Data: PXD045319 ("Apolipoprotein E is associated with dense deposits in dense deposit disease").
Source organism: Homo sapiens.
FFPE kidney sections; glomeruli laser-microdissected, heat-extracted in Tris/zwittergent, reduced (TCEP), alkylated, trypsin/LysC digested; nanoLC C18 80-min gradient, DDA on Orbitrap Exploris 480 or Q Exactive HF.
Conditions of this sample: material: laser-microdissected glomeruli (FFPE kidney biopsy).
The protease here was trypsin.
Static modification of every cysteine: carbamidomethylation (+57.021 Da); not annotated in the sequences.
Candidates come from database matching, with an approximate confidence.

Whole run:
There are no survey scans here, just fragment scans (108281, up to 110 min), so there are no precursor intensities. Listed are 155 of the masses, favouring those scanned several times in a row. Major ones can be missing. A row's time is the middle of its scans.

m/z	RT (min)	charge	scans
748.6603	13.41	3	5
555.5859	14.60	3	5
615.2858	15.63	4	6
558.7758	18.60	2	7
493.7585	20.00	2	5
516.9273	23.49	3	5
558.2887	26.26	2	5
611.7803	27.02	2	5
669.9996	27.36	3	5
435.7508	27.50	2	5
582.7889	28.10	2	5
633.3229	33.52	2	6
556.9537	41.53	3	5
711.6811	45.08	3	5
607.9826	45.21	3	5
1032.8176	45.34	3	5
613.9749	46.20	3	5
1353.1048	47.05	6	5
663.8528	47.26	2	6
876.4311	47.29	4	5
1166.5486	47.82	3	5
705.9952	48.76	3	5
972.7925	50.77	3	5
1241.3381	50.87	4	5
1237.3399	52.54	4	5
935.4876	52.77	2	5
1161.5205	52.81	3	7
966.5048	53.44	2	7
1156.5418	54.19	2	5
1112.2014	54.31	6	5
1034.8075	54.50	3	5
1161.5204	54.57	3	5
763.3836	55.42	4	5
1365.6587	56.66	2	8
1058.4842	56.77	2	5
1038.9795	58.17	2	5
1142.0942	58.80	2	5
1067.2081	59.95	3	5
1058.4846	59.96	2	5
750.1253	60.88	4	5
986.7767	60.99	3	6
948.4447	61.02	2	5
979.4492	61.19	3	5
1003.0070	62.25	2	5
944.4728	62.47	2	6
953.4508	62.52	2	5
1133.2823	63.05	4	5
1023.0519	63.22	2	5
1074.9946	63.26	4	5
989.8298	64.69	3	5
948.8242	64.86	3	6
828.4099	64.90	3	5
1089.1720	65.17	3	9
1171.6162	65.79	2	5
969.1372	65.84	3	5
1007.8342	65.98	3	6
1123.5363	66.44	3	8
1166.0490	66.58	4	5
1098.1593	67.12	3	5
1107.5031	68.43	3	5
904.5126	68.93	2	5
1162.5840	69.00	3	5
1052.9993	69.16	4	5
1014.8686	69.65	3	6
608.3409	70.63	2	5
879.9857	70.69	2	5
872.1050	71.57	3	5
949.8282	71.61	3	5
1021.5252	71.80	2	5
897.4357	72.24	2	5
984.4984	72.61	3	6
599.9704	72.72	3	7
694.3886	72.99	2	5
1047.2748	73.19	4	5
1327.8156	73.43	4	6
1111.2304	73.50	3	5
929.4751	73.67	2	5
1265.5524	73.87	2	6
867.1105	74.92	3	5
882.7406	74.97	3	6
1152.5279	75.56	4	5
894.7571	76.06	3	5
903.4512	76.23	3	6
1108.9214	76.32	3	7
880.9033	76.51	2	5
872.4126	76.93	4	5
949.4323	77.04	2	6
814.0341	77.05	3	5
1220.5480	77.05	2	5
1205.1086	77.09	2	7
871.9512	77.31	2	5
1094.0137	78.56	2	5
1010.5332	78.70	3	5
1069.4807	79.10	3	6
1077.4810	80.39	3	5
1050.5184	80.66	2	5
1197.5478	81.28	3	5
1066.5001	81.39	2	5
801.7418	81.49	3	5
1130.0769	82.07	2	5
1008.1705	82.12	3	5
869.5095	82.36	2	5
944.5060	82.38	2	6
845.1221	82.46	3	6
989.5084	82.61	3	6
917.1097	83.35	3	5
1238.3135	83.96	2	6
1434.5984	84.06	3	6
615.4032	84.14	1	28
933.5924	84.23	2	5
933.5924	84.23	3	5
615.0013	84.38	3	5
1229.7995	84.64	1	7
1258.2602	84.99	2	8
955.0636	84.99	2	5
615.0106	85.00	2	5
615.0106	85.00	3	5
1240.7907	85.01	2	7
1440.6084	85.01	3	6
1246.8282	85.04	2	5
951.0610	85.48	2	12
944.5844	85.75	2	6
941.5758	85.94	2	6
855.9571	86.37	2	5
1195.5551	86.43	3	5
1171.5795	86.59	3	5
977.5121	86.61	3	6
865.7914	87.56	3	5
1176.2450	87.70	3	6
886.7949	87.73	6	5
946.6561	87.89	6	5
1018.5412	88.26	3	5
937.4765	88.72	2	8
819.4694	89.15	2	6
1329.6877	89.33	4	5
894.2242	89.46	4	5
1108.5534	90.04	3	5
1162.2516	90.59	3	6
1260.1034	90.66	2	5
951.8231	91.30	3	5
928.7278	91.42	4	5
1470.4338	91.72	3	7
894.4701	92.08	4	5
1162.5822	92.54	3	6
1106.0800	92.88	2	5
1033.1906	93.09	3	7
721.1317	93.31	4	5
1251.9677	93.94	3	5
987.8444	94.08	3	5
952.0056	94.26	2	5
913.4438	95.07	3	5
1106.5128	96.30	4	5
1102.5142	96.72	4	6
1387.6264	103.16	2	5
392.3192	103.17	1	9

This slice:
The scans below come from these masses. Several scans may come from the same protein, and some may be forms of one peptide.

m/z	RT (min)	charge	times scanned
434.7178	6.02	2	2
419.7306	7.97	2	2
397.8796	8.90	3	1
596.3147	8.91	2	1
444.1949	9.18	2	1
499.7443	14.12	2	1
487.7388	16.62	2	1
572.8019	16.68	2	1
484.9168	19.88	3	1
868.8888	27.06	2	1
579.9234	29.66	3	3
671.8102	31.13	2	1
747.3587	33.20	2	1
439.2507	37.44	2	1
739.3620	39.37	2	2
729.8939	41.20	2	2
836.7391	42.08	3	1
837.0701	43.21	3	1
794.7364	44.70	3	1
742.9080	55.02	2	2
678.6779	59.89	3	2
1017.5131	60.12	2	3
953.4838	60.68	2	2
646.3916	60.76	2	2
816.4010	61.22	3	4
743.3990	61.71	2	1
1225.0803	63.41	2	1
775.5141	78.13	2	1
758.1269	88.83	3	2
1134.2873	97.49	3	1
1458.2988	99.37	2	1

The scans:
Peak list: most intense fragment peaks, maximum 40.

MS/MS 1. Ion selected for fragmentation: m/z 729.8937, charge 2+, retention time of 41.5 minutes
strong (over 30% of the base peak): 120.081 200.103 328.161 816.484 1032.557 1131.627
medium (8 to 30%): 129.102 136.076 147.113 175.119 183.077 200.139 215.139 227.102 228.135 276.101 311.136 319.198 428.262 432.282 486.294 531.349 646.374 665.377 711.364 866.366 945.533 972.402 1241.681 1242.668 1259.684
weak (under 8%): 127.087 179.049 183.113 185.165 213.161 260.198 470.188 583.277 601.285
Interpretation: AQQVSQ[Deamidated]GLDVLTAK
How sure: firm, 99%
Ions assigned:
147.113,y1
319.198,y3
432.282,y4
531.349,y5
646.374,y6
816.484,y8
945.533,y9
1032.557,y10
1131.627,y11
1259.684,y12
200.103,b2
328.161,b3
129.102,y1-H2O
200.139,y2-H2O
1241.681,y12-H2O
1242.668,y12-NH3
183.077,b2-NH3
311.136,b3-NH3
185.165,int(VL-CO)
213.161,int(VL)
215.139,int(LT)
228.135,int(QV)

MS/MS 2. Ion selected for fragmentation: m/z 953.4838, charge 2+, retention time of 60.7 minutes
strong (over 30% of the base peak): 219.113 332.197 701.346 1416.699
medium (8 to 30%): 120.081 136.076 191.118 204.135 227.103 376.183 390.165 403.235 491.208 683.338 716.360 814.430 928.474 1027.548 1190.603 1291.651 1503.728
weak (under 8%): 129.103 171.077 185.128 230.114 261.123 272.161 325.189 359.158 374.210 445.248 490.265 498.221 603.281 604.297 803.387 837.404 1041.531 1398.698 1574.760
Interpretation: AFLASPEYVNLPIN[Deamidated]GN[Deamidated]GK
How sure: firm, 99%
Ions assigned:
204.135,y2
376.183,y4
491.208,y5
604.297,y6
701.346,y7
814.430,y8
928.474,y9
1027.548,y10
1190.603,y11
1416.699,y13
1503.728,y14
1574.760,y15
219.113,b2
332.197,b3
403.235,b4
490.265,b5
716.360,b7
129.103,y1-H2O
359.158,y4-NH3
1398.698,y13-H2O
191.118,a2
185.128,int(LA)
227.103,int(PE)
272.161,int(LAS)
325.189,int(NLP)
390.165,int(PEY)
498.221,int(PIN[Deamidated]GN[Deamidated])
603.281,int(PEYVN)
120.081,immonium F
136.076,immonium Y

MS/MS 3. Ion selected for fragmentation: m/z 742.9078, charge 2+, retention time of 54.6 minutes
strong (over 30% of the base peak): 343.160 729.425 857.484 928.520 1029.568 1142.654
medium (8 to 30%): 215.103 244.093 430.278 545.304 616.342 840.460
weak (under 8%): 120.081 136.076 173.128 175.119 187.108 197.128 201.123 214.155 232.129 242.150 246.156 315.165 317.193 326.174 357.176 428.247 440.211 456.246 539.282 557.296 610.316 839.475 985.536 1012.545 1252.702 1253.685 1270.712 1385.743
Interpretation: VDQLTAQLADLAAR
How sure: firm, 99%
Ions assigned:
175.119,y1
246.156,y2
317.193,y3
430.278,y4
545.304,y5
616.342,y6
729.425,y7
857.484,y8
928.520,y9
1029.568,y10
1142.654,y11
1270.712,y12
1385.743,y13
215.103,b2
343.160,b3
456.246,b4
557.296,b5
839.475,y8-H2O
840.460,y8-NH3
1012.545,y10-NH3
1252.702,y12-H2O
1253.685,y12-NH3
539.282,b5-H2O
610.316,b6-H2O
187.108,a2
315.165,a3
214.155,int(QL-CO)
242.150,int(QL)
244.093,int(DQ)
357.176,int(DQL)

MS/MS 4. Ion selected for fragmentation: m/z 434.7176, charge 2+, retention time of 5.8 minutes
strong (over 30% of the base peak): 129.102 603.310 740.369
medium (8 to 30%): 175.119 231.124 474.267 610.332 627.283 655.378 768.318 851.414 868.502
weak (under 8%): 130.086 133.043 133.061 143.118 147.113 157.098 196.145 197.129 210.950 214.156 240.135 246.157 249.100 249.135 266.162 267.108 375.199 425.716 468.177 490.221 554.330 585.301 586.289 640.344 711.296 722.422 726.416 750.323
Interpretation: QLHDEAR
How sure: firm, 99%
Ions assigned:
175.119,y1
246.157,y2
375.199,y3
490.221,y4
627.283,y5
740.369,y6
214.156,a2
425.716,prec-H2O^2+

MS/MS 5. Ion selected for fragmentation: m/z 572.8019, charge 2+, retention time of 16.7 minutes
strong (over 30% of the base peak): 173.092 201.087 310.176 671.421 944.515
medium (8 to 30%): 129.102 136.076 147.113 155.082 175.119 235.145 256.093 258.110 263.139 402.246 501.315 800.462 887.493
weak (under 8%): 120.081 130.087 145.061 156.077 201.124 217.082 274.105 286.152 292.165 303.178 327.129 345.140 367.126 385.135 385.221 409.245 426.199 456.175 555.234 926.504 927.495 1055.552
Interpretation: AEGSEVAVVQR
How sure: firm, 99%
Ions assigned:
175.119,y1
303.178,y2
402.246,y3
501.315,y4
671.421,y6
800.462,y7
887.493,y8
944.515,y9
201.087,b2
258.110,b3
345.140,b4
286.152,y2-NH3
385.221,y3-NH3
926.504,y9-H2O
927.495,y9-NH3
1055.552,y10-H2O
327.129,b4-H2O
456.175,b5-H2O
173.092,a2
145.061,int(GS)
217.082,int(SE)
256.093,int(EGS-H2O)
274.105,int(EGS)

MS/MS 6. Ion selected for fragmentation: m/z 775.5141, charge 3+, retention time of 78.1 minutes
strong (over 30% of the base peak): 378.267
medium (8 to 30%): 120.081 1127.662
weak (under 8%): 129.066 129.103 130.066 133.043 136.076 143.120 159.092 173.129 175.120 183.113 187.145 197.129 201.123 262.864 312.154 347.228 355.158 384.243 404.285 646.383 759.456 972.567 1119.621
Interpretation: unknown

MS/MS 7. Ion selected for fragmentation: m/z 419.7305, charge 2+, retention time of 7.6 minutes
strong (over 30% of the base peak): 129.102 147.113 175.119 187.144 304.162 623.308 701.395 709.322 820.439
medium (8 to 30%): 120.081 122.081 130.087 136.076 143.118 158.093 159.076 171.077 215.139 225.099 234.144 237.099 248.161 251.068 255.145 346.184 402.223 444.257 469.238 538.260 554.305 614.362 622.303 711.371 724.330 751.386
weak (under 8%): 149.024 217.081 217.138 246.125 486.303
Interpretation: HSQTLPR
How sure: good, 95%
Ions assigned:
175.119,y1
486.303,y4
614.362,y5
701.395,y6
225.099,b2
158.093,y1-NH3
255.145,y2-NH3

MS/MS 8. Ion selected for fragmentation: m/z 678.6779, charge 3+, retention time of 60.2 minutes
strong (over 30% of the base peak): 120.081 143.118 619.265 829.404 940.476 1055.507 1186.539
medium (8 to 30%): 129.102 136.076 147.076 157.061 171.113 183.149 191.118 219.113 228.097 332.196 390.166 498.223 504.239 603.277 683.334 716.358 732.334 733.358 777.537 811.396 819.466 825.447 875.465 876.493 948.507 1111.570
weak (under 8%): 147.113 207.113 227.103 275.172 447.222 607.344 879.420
Relative to scan 2, this peptide measures about 128.06 Da heavier. Recurring here: that scan's b2, b3 and b7. Shifted by that mass: that scan's y4 to 504.239 (y5 here), y5 to 619.265 (y6 here), y7 to 829.404 (y8 here).
Interpretation: AFLASPEYVNLPIN[Deamidated]GN[Deamidated]GKQ
How sure: good, 95%
Ions assigned:
147.076,y1
275.172,y2
447.222,y4
504.239,y5
619.265,y6
829.404,y8
219.113,b2
332.196,b3
716.358,b7
879.420,b8
191.118,a2
227.103,int(PE)
390.166,int(PEY)
603.277,int(PEYVN)
120.081,immonium F
136.076,immonium Y

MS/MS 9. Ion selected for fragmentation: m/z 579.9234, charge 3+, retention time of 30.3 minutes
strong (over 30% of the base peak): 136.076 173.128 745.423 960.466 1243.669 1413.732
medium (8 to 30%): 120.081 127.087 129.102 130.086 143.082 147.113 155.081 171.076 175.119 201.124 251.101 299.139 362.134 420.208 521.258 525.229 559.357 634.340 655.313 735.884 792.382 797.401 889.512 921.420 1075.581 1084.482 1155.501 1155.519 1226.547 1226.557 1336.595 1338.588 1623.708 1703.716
Interpretation: NPGN[Deamidated]QAAYEHFETMK
How sure: tentative, 40%
Competing matches: N[Deamidated]PGNQAAYEHFETMK - speculative, 35%; NPGNQ[Deamidated]AAYEHFETMK - speculative, 20%
These differ only in where the modification sits.
Ions assigned for the leading candidate:
147.113,y1
655.313,y5
792.382,y6
921.420,y7
1084.482,y8
1155.519,y9
1226.547,y10
1623.708,y14
129.102,y1-H2O
130.086,y1-NH3
1336.595,y11-H2O
120.081,immonium F
136.076,immonium Y

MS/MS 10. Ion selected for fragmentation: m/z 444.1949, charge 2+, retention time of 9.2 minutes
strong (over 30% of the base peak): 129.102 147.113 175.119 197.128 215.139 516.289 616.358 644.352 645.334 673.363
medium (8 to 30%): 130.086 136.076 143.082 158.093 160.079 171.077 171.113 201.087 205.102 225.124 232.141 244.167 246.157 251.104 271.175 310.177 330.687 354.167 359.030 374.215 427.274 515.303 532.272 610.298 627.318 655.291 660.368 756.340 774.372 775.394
Interpretation: MTTEDYK
How sure: good, 90%
Ions assigned:
147.113,y1
310.177,y2
655.291,y5
756.340,y6
129.102,y1-H2O
130.086,y1-NH3
205.102,a2
136.076,immonium Y

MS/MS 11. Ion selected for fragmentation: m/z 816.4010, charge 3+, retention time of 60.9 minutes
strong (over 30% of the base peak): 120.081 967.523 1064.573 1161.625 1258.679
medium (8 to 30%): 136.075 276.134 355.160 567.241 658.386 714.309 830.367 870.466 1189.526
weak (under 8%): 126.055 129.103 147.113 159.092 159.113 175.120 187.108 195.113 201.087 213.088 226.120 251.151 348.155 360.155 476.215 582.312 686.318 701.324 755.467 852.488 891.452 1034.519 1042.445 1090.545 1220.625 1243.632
Interpretation: EAFQPQEPDFPPPPPDLEQLR
How sure: firm, 99%
Ions assigned:
175.120,y1
658.386,y5
870.466,y7
967.523,y8
1064.573,y9
1161.625,y10
1258.679,y11
201.087,b2
348.155,b3
476.215,b4
701.324,b6
830.367,b7
1042.445,b9
1189.526,b10
195.113,int(PP)
213.088,int(PD)
226.120,int(QP)
276.134,int(FQ)
355.160,int(PQE)
360.155,int(PDF)
567.241,int(PQEPD)
714.309,int(PQEPDF)
120.081,immonium F

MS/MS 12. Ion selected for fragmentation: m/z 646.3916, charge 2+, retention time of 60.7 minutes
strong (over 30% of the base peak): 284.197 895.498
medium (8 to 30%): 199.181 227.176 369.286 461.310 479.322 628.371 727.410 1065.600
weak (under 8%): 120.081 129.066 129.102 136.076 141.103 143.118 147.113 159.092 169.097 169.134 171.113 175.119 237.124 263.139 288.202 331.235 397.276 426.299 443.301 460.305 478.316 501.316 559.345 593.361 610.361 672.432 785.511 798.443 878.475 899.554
Interpretation: ILGLPAPEVNLR
How sure: firm, 99%
Ions assigned:
175.119,y1
288.202,y2
501.316,y4
727.410,y6
798.443,y7
895.498,y8
1065.600,y10
227.176,b2
284.197,b3
397.276,b4
878.475,y8-NH3
199.181,a2
369.286,a4
141.103,int(PA-CO)
143.118,int(LG-CO)
169.097,int(PA)
171.113,int(LG)

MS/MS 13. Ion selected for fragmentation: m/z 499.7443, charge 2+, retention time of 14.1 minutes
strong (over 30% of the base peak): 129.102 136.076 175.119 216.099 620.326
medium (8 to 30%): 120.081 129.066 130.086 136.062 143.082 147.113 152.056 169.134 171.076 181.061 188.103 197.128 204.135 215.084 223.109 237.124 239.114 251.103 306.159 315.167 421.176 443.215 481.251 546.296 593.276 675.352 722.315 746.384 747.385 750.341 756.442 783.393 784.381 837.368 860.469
Interpretation: NTYSSLEGK
How sure: firm, 99%
Ions assigned:
147.113,y1
204.135,y2
620.326,y6
783.393,y7
216.099,b2
129.102,y1-H2O
130.086,y1-NH3
315.167,y3-H2O
188.103,a2
136.076,immonium Y

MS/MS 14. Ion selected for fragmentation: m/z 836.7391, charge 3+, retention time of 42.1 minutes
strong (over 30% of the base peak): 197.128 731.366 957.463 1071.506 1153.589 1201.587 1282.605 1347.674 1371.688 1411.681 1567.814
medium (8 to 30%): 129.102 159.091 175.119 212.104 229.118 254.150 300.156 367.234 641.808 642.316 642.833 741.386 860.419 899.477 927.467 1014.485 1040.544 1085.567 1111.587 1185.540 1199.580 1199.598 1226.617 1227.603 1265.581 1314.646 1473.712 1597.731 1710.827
Interpretation: KIDAAQNWLADPNGGPEGEEQIR
How sure: firm, 99%
Ions assigned:
175.119,y1
731.366,y6
860.419,y7
957.463,y8
1014.485,y9
1071.506,y10
1185.540,y11
1282.605,y12
641.808,y12^2+
741.386,b7
927.467,b8
1040.544,b9
1111.587,b10
1226.617,b11
1265.581,y12-NH3
899.477,a8
212.104,int(GGP)
300.156,int(IDA)
159.091,immonium W

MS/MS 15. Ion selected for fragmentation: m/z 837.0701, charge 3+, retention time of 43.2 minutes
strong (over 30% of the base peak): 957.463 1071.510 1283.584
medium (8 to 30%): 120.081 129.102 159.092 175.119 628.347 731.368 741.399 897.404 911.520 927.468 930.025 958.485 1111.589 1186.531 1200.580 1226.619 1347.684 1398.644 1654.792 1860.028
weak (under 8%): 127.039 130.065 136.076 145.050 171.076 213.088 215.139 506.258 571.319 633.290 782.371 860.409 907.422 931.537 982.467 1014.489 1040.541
Interpretation: KIDAAQNWLADPN[Deamidated]GGPEGEEQIR
How sure: tentative, 40%
Competing matches: anything else - tentative, 60%
Ions assigned:
175.119,y1
731.368,y6
860.409,y7
957.463,y8
1014.489,y9
1071.510,y10
1186.531,y11
1283.584,y12
927.468,b8
1040.541,b9
1111.589,b10
1226.619,b11
633.290,y12-H2O^2+
213.088,int(DP)
159.092,immonium W

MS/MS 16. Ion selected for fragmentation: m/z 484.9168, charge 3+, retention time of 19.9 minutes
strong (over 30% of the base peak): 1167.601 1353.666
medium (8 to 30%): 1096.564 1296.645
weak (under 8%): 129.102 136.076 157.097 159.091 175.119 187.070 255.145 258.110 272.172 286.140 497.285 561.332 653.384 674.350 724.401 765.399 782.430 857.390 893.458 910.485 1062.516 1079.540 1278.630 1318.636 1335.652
Interpretation: VGEAWQERPGAPR
How sure: firm, 99%
Ions assigned:
175.119,y1
272.172,y2
497.285,y5
653.384,y6
782.430,y7
910.485,y8
1096.564,y9
1167.601,y10
1296.645,y11
1353.666,y12
157.097,b2
286.140,b3
1278.630,b12
255.145,y2-NH3
765.399,y7-NH3
893.458,y8-NH3
1079.540,y9-NH3
1335.652,y12-H2O
129.102,a2
187.070,int(GE)
258.110,int(QE)
159.091,immonium W

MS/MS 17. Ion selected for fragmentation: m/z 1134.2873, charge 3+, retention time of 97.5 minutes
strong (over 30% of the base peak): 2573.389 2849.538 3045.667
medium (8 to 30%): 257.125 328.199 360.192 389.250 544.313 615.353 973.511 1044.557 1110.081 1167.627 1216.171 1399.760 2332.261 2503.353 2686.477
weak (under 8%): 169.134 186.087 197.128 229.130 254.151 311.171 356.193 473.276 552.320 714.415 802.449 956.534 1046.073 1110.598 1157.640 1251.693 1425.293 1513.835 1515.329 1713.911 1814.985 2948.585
Interpretation: VGAGAPVYLAAVLEYLTAEILELAGNAARDNKK
How sure: good, 90%
Ions assigned:
389.250,y3
802.449,y7
973.511,y9
1044.557,y10
1157.640,y11
1399.760,y13
1110.081,y20^2+
2332.261,y21
1216.171,y22^2+
1251.693,y23^2+
2573.389,y24
2686.477,y25
2849.538,y26
1425.293,y26^2+
2948.585,y27
3045.667,y28
356.193,b5
552.320,b7
328.199,a5
169.134,int(PV-CO)
186.087,int(NA)
197.128,int(PV)
257.125,int(NAA)
360.192,int(PVY)
473.276,int(PVYL)
544.313,int(PVYLA)
615.353,int(PVYLAA)

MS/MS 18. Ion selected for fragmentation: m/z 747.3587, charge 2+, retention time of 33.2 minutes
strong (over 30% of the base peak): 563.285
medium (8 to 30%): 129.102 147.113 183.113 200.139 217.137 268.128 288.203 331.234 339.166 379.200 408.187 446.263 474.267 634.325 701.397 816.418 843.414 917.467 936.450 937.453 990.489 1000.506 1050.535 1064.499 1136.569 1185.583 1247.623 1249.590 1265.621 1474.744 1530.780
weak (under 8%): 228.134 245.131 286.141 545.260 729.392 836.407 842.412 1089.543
Interpretation: MLGQM[Oxidation]TDQVADLR
How sure: firm, 99%
Ions assigned:
288.203,y2
474.267,y4
701.397,y6
816.418,y7
917.467,y8
1064.499,y9
1249.590,y11
245.131,b2
1000.506,y9-CH4SO
1185.583,y11-CH4SO
217.137,a2
286.141,int(VAD)

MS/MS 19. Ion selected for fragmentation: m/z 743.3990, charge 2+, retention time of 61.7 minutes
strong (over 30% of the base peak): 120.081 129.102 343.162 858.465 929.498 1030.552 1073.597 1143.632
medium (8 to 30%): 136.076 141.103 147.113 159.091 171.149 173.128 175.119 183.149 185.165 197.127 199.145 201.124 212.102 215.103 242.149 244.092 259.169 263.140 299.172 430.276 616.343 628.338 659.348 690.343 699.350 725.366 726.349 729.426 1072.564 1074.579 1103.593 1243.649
Relative to scan 3, the neutral mass is about 0.98 Da heavier. The peaks in common include that scan's b2, b3, y1, y4, y6 and y7. Moved by the same mass: that scan's y8 to 858.465, y9 to 929.498, y10 to 1030.552, y11 to 1143.632.
Interpretation: VDQLTAQ[Deamidated]LADLAAR
How sure: firm, 99%
Ions assigned:
175.119,y1
430.276,y4
616.343,y6
729.426,y7
858.465,y8
929.498,y9
1030.552,y10
1143.632,y11
215.103,b2
343.162,b3
628.338,b6
242.149,int(QL)
244.092,int(DQ)

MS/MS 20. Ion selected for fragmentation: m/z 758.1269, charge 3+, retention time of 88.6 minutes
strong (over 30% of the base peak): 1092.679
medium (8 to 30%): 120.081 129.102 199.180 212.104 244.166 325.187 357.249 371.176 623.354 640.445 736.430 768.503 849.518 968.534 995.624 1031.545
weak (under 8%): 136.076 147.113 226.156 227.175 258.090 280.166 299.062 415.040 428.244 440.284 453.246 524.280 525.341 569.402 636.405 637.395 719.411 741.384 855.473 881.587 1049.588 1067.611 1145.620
Interpretation: LLGGVTIAQ[Deamidated]GGVLPNIQAVLLPK
How sure: good, 90%
Ions assigned:
147.113,y1
244.166,y2
357.249,y3
569.402,y5
640.445,y6
768.503,y7
881.587,y8
995.624,y9
1092.679,y10
227.175,b2
440.284,b5
968.534,b11
1067.611,b12
129.102,y1-H2O
226.156,y2-H2O
636.405,b7-H2O
1049.588,b12-H2O
199.180,a2
212.104,int(PN)
325.187,int(LPN)
453.246,int(PNIQ)
524.280,int(PNIQA)
623.354,int(PNIQAV)

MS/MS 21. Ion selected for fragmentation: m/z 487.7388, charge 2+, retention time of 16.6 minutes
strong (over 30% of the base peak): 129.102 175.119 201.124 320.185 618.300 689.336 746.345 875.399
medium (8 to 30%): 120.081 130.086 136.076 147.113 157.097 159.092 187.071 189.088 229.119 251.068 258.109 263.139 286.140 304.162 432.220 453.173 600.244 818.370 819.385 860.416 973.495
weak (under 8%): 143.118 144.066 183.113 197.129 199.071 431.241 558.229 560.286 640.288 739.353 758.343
Compared with scan 16, this peptide measures about 478.27 Da lighter. Recurring here: that scan's b2, b3 and y1. Moved by the same mass: that scan's y7 to 304.162 (y2 here), y8 to 432.220 (y3 here), y9 to 618.300 (y4 here), y10 to 689.336 (y5 here), y12 to 875.399 (y7 here).
Interpretation: VGEAWQER
How sure: firm, 99%
Ions assigned:
175.119,y1
304.162,y2
432.220,y3
618.300,y4
689.336,y5
875.399,y7
157.097,b2
286.140,b3
129.102,a2
187.071,int(GE)
258.109,int(QE)
159.092,immonium W

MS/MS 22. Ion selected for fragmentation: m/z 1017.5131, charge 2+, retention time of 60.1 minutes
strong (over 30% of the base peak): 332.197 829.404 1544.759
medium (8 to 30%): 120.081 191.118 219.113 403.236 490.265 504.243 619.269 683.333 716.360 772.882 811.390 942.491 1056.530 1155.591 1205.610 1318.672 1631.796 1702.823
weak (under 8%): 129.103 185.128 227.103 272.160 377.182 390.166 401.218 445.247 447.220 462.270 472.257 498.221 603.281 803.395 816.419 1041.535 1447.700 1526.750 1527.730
The same neutral mass as scan 8, at another charge and at about the same time. A modification may sit on another residue here, which would move the fragments between the two sites. The peaks in common include that scan's b2, b3, b7, y4, y5, y6 and y8.
Interpretation: AFLASPEYVNLPIN[Deamidated]GNGKQ[Deamidated]
How sure: tentative, 50%
Competing matches: AFLASPEYVNLPIN[Deamidated]GN[Deamidated]GKQ - tentative, 45%
These differ only in where the modification sits.
Ions assigned for the leading candidate:
447.220,y4
504.243,y5
619.269,y6
829.404,y8
942.491,y9
1056.530,y10
1155.591,y11
1318.672,y12
1447.700,y13
1544.759,y14
772.882,y14^2+
1631.796,y15
1702.823,y16
219.113,b2
332.197,b3
403.236,b4
490.265,b5
716.360,b7
1205.610,b11
1526.750,y14-H2O
1527.730,y14-NH3
472.257,b5-H2O
191.118,a2
462.270,a5
185.128,int(LA)
227.103,int(PE)
272.160,int(LAS)
377.182,int(YVN)
390.166,int(PEY)
603.281,int(PEYVN)
120.081,immonium F

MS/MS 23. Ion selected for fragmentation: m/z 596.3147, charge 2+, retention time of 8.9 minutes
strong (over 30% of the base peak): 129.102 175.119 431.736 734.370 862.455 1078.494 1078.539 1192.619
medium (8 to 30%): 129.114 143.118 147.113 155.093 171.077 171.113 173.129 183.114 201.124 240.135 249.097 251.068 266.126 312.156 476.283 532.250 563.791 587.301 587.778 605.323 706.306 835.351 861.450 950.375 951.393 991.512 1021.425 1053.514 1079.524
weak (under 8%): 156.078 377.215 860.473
Interpretation: ISEKEEVTTR
How sure: firm, 99%
Ions assigned:
175.119,y1
377.215,y3
476.283,y4
605.323,y5
734.370,y6
862.455,y7
431.736,y7^2+
991.512,y8
1078.539,y9
201.124,b2
587.301,b5
183.114,b2-H2O
312.156,b3-H2O
173.129,a2
129.114,immonium R

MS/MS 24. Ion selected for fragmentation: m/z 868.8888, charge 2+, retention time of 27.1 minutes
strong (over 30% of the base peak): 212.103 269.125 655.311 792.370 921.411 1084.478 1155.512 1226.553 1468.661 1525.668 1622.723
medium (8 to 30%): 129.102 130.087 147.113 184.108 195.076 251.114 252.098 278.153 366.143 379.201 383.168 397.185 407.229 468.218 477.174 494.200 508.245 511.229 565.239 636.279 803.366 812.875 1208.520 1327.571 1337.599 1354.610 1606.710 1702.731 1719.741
Interpretation: NPGNQAAYEHFETMK
How sure: firm, 99%
Ions assigned:
147.113,y1
278.153,y2
379.201,y3
508.245,y4
655.311,y5
792.370,y6
921.411,y7
1084.478,y8
1155.512,y9
1226.553,y10
1354.610,y11
1468.661,y12
1525.668,y13
1622.723,y14
212.103,b2
269.125,b3
383.168,b4
511.229,b5
129.102,y1-H2O
130.087,y1-NH3
195.076,b2-NH3
251.114,b3-H2O
252.098,b3-NH3
366.143,b4-NH3
494.200,b5-NH3
565.239,b6-NH3
636.279,b7-NH3
184.108,a2
397.185,int(PGNQ)
468.218,int(PGNQA)

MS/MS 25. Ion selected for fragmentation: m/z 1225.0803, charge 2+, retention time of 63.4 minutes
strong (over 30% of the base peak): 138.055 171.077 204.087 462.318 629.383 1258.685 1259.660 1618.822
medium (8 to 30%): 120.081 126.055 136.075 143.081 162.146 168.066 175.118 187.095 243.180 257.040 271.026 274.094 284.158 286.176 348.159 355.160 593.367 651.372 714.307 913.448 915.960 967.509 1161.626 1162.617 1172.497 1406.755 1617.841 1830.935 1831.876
Interpretation: EAFQ[Deamidated]PQEPDFPPPPPDLEQ[Deamidated]LR
How sure: tentative, 50%
Competing matches: EAFQPQ[Deamidated]EPDFPPPPPDLEQ[Deamidated]LR - tentative, 40%; anything else - speculative, 10%
These differ only in where the modification sits.
Ions assigned for the leading candidate:
175.118,y1
1162.617,y10
1259.660,y11
1406.755,y12
1618.822,y14
348.159,b3
1172.497,b10-H2O
120.081,immonium F

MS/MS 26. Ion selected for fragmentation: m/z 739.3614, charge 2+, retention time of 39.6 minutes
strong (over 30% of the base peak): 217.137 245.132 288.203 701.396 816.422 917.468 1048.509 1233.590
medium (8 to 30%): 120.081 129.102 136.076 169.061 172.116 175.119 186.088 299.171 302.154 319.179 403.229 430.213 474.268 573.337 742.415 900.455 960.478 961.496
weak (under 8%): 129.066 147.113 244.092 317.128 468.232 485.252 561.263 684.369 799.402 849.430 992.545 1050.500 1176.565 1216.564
Relative to scan 18, this peptide measures about 15.99 Da lighter. The peaks in common include scan 18's b2, y2, y4, y6, y7 and y8. Moved by the same mass: that scan's y9 to 1048.509, y11 to 1233.590.
Interpretation: MLGQMTDQVADLR
How sure: firm, 99%
Ions assigned:
175.119,y1
288.203,y2
403.229,y3
474.268,y4
573.337,y5
701.396,y6
816.422,y7
917.468,y8
1048.509,y9
1176.565,y10
1233.590,y11
245.132,b2
302.154,b3
430.213,b4
684.369,y6-NH3
799.402,y7-NH3
1216.564,y11-NH3
217.137,a2
186.088,int(GQ)
244.092,int(DQ)
299.171,int(LGQ)
317.128,int(GQM)

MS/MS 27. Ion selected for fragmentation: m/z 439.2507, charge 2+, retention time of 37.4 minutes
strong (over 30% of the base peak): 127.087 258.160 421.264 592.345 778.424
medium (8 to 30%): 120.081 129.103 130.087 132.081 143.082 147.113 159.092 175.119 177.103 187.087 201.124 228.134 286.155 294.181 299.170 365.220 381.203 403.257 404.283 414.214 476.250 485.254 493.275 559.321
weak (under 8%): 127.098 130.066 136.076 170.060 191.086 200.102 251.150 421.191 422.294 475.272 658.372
Interpretation: VWVQAFK
How sure: firm, 99%
Ions assigned:
147.113,y1
294.181,y2
365.220,y3
493.275,y4
592.345,y5
778.424,y6
286.155,b2
129.103,y1-H2O
130.087,y1-NH3
476.250,y4-NH3
381.203,y6-NH3^2+
258.160,a2
200.102,int(QA)
228.134,int(VQ)
299.170,int(VQA)
414.214,int(WVQ)
485.254,int(WVQA)
120.081,immonium F
159.092,immonium W

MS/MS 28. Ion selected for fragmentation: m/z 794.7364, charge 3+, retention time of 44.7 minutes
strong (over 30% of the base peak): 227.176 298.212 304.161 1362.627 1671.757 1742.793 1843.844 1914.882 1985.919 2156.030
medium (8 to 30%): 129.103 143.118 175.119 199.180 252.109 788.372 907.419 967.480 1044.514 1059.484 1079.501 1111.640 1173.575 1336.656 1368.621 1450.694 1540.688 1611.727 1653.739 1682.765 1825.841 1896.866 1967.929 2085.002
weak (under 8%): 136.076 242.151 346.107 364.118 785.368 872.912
Interpretation: LLAVAATAPPDAPN[Deamidated]REEVFDER
How sure: good, 90%
Ions assigned:
175.119,y1
304.161,y2
1079.501,y8
1362.627,y11
1671.757,y14
1742.793,y15
1843.844,y16
1914.882,y17
1985.919,y18
2085.002,y19
2156.030,y20
227.176,b2
298.212,b3
1653.739,y14-H2O
1825.841,y16-H2O
1896.866,y17-H2O
199.180,a2
242.151,int(AVA)

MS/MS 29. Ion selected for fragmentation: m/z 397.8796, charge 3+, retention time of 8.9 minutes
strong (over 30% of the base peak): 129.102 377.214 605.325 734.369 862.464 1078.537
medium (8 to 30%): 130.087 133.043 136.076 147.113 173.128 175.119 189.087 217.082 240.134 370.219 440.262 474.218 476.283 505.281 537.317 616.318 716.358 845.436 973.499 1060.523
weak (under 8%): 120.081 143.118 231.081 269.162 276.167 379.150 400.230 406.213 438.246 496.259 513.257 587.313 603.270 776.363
The same neutral mass as scan 23, at another charge and at about the same time. The peaks in common include scan 23's b5, y1, y3, y4, y5, y6, y7 and y9.
Interpretation: ISEKEEVTTR
How sure: firm, 99%
Ions assigned:
175.119,y1
276.167,y2
377.214,y3
476.283,y4
605.325,y5
734.369,y6
862.464,y7
496.259,y8^2+
1078.537,y9
587.313,b5
845.436,y7-NH3
973.499,y8-H2O
1060.523,y9-H2O
173.128,a2
189.087,int(SE-CO)
217.082,int(SE)
474.218,int(SEKE)

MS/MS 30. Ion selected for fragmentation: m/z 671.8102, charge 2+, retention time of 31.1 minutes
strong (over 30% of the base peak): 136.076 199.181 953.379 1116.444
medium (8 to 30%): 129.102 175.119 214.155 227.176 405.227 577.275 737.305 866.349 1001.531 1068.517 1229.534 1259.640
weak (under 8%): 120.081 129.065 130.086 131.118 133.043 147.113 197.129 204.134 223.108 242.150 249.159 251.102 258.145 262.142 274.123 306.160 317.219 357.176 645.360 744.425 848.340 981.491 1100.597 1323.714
Interpretation: ILYSQ[Deamidated]CGDVMR
How sure: firm, 99%
Ions assigned:
175.119,y1
306.160,y2
405.227,y3
577.275,y5
737.305,y6
866.349,y7
953.379,y8
1116.444,y9
1229.534,y10
227.176,b2
848.340,y7-H2O
199.181,a2
223.108,int(YS-CO)
251.102,int(YS)
133.043,immonium C(cam)
136.076,immonium Y

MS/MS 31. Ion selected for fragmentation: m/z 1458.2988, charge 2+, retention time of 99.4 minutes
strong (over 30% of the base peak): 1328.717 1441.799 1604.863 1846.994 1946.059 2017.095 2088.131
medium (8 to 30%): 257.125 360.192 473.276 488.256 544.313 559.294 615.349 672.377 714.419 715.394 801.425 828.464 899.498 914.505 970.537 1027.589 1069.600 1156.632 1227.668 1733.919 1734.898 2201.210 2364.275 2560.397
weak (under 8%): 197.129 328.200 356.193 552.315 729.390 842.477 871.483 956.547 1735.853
Relative to scan 17, the neutral mass is about 485.26 Da lighter. Shared peaks include that scan's b5 and b7. Moved by the same mass: scan 17's y9 to 488.256 (y5 here), y10 to 559.294 (y6 here), y11 to 672.377 (y7 here), y13 to 914.505 (y9 here), y21 to 1846.994 (y17 here).
Interpretation: VGAGAPVYLAAVLEYLTAEILELAGNAAR
How sure: firm, 99%
Ions assigned:
488.256,y5
559.294,y6
672.377,y7
801.425,y8
914.505,y9
1027.589,y10
1156.632,y11
1227.668,y12
1328.717,y13
1441.799,y14
1604.863,y15
1733.919,y16
1846.994,y17
1946.059,y18
2017.095,y19
2088.131,y20
2201.210,y21
2364.275,y22
2560.397,y24
356.193,b5
552.315,b7
828.464,b9
899.498,b10
970.537,b11
1069.600,b12
328.200,a5
197.129,int(PV)
257.125,int(NAA)
360.192,int(PVY)
473.276,int(PVYL)
544.313,int(PVYLA)
615.349,int(PVYLAA)

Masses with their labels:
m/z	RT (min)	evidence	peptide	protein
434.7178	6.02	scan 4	QLHDEAR	VCL
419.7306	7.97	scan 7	HSQTLPR	DDN
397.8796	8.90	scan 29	ISEKEEVTTR	LMNB2
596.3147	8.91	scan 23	ISEKEEVTTR	LMNB2
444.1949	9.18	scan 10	MTTEDYK	ZNF185
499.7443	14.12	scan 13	NTYSSLEGK	MMRN1
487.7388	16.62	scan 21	VGEAWQER	ZNF185
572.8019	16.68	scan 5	AEGSEVAVVQR	DDN
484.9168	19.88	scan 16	VGEAWQERPGAPR	ZNF185
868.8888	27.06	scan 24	NPGNQAAYEHFETMK	VCL
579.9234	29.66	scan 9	NPGN[Deamidated]QAAYEHFETMK (site uncertain)	VCL
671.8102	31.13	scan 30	ILYSQ[Deamidated]CGDVMR	MYL6 (or a close relative)
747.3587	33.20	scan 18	MLGQM[Oxidation]TDQVADLR	VCL
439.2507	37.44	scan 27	VWVQAFK	LAMP1
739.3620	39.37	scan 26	MLGQMTDQVADLR	VCL
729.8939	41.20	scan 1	AQQVSQ[Deamidated]GLDVLTAK	VCL
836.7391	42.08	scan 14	KIDAAQNWLADPNGGPEGEEQIR	VCL
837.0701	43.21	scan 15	KIDAAQNWLADPN[Deamidated]GGPEGEEQIR (only a guess)	VCL, if the peptide is right
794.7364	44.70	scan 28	LLAVAATAPPDAPN[Deamidated]REEVFDER	VCL
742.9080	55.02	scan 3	VDQLTAQLADLAAR	VCL
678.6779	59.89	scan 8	AFLASPEYVNLPIN[Deamidated]GN[Deamidated]GKQ	GSTP1
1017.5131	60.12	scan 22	AFLASPEYVNLPIN[Deamidated]GNGKQ[Deamidated] (site uncertain)	GSTP1
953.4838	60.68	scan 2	AFLASPEYVNLPIN[Deamidated]GN[Deamidated]GK	GSTP1
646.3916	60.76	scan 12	ILGLPAPEVNLR	DDN
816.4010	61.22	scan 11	EAFQPQEPDFPPPPPDLEQLR	VCL
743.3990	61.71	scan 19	VDQLTAQ[Deamidated]LADLAAR	VCL
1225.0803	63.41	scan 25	EAFQ[Deamidated]PQEPDFPPPPPDLEQ[Deamidated]LR (site uncertain)	VCL
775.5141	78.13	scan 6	no label	-
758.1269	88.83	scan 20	LLGGVTIAQ[Deamidated]GGVLPNIQAVLLPK	H2AX (or a close relative)
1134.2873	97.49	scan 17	VGAGAPVYLAAVLEYLTAEILELAGNAARDNKK	H2AX (or a close relative)
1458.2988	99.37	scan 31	VGAGAPVYLAAVLEYLTAEILELAGNAAR	H2AX (or a close relative)

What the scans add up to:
- Scans 1, 3, 4, 9, 11, 14, 18, 19, 24, 25, 26 and 28: 8 peptides of Vinculin (VCL, P18206). These scans cover residues 327-339, 353-366, 387-409, 548-561, 608-629, 685-699, 833-853 and 904-910 of its 1134 residues. Scan 15 may belong here too.
- Scans 2, 8 and 22: 2 peptides of Glutathione S-transferase P (GSTP1, P09211). These scans cover residues 192-210 of its 210 residues.
- Scans 5, 7 and 12: 3 peptides of Dendrin (DDN, O94850). These scans cover residues 397-403, 548-559 and 584-594 of its 711 residues.
- Scans 10, 16 and 21: 3 peptides of Zinc finger protein 185 (ZNF185, O15231). These scans cover residues 136-142 and 417-429 of its 689 residues.
- Scans 17, 20 and 31: 3 peptides of Histone H2AX (H2AX, P16104). These scans cover residues 44-76 and 97-119 of its 143 residues. Each could also come from a close relative.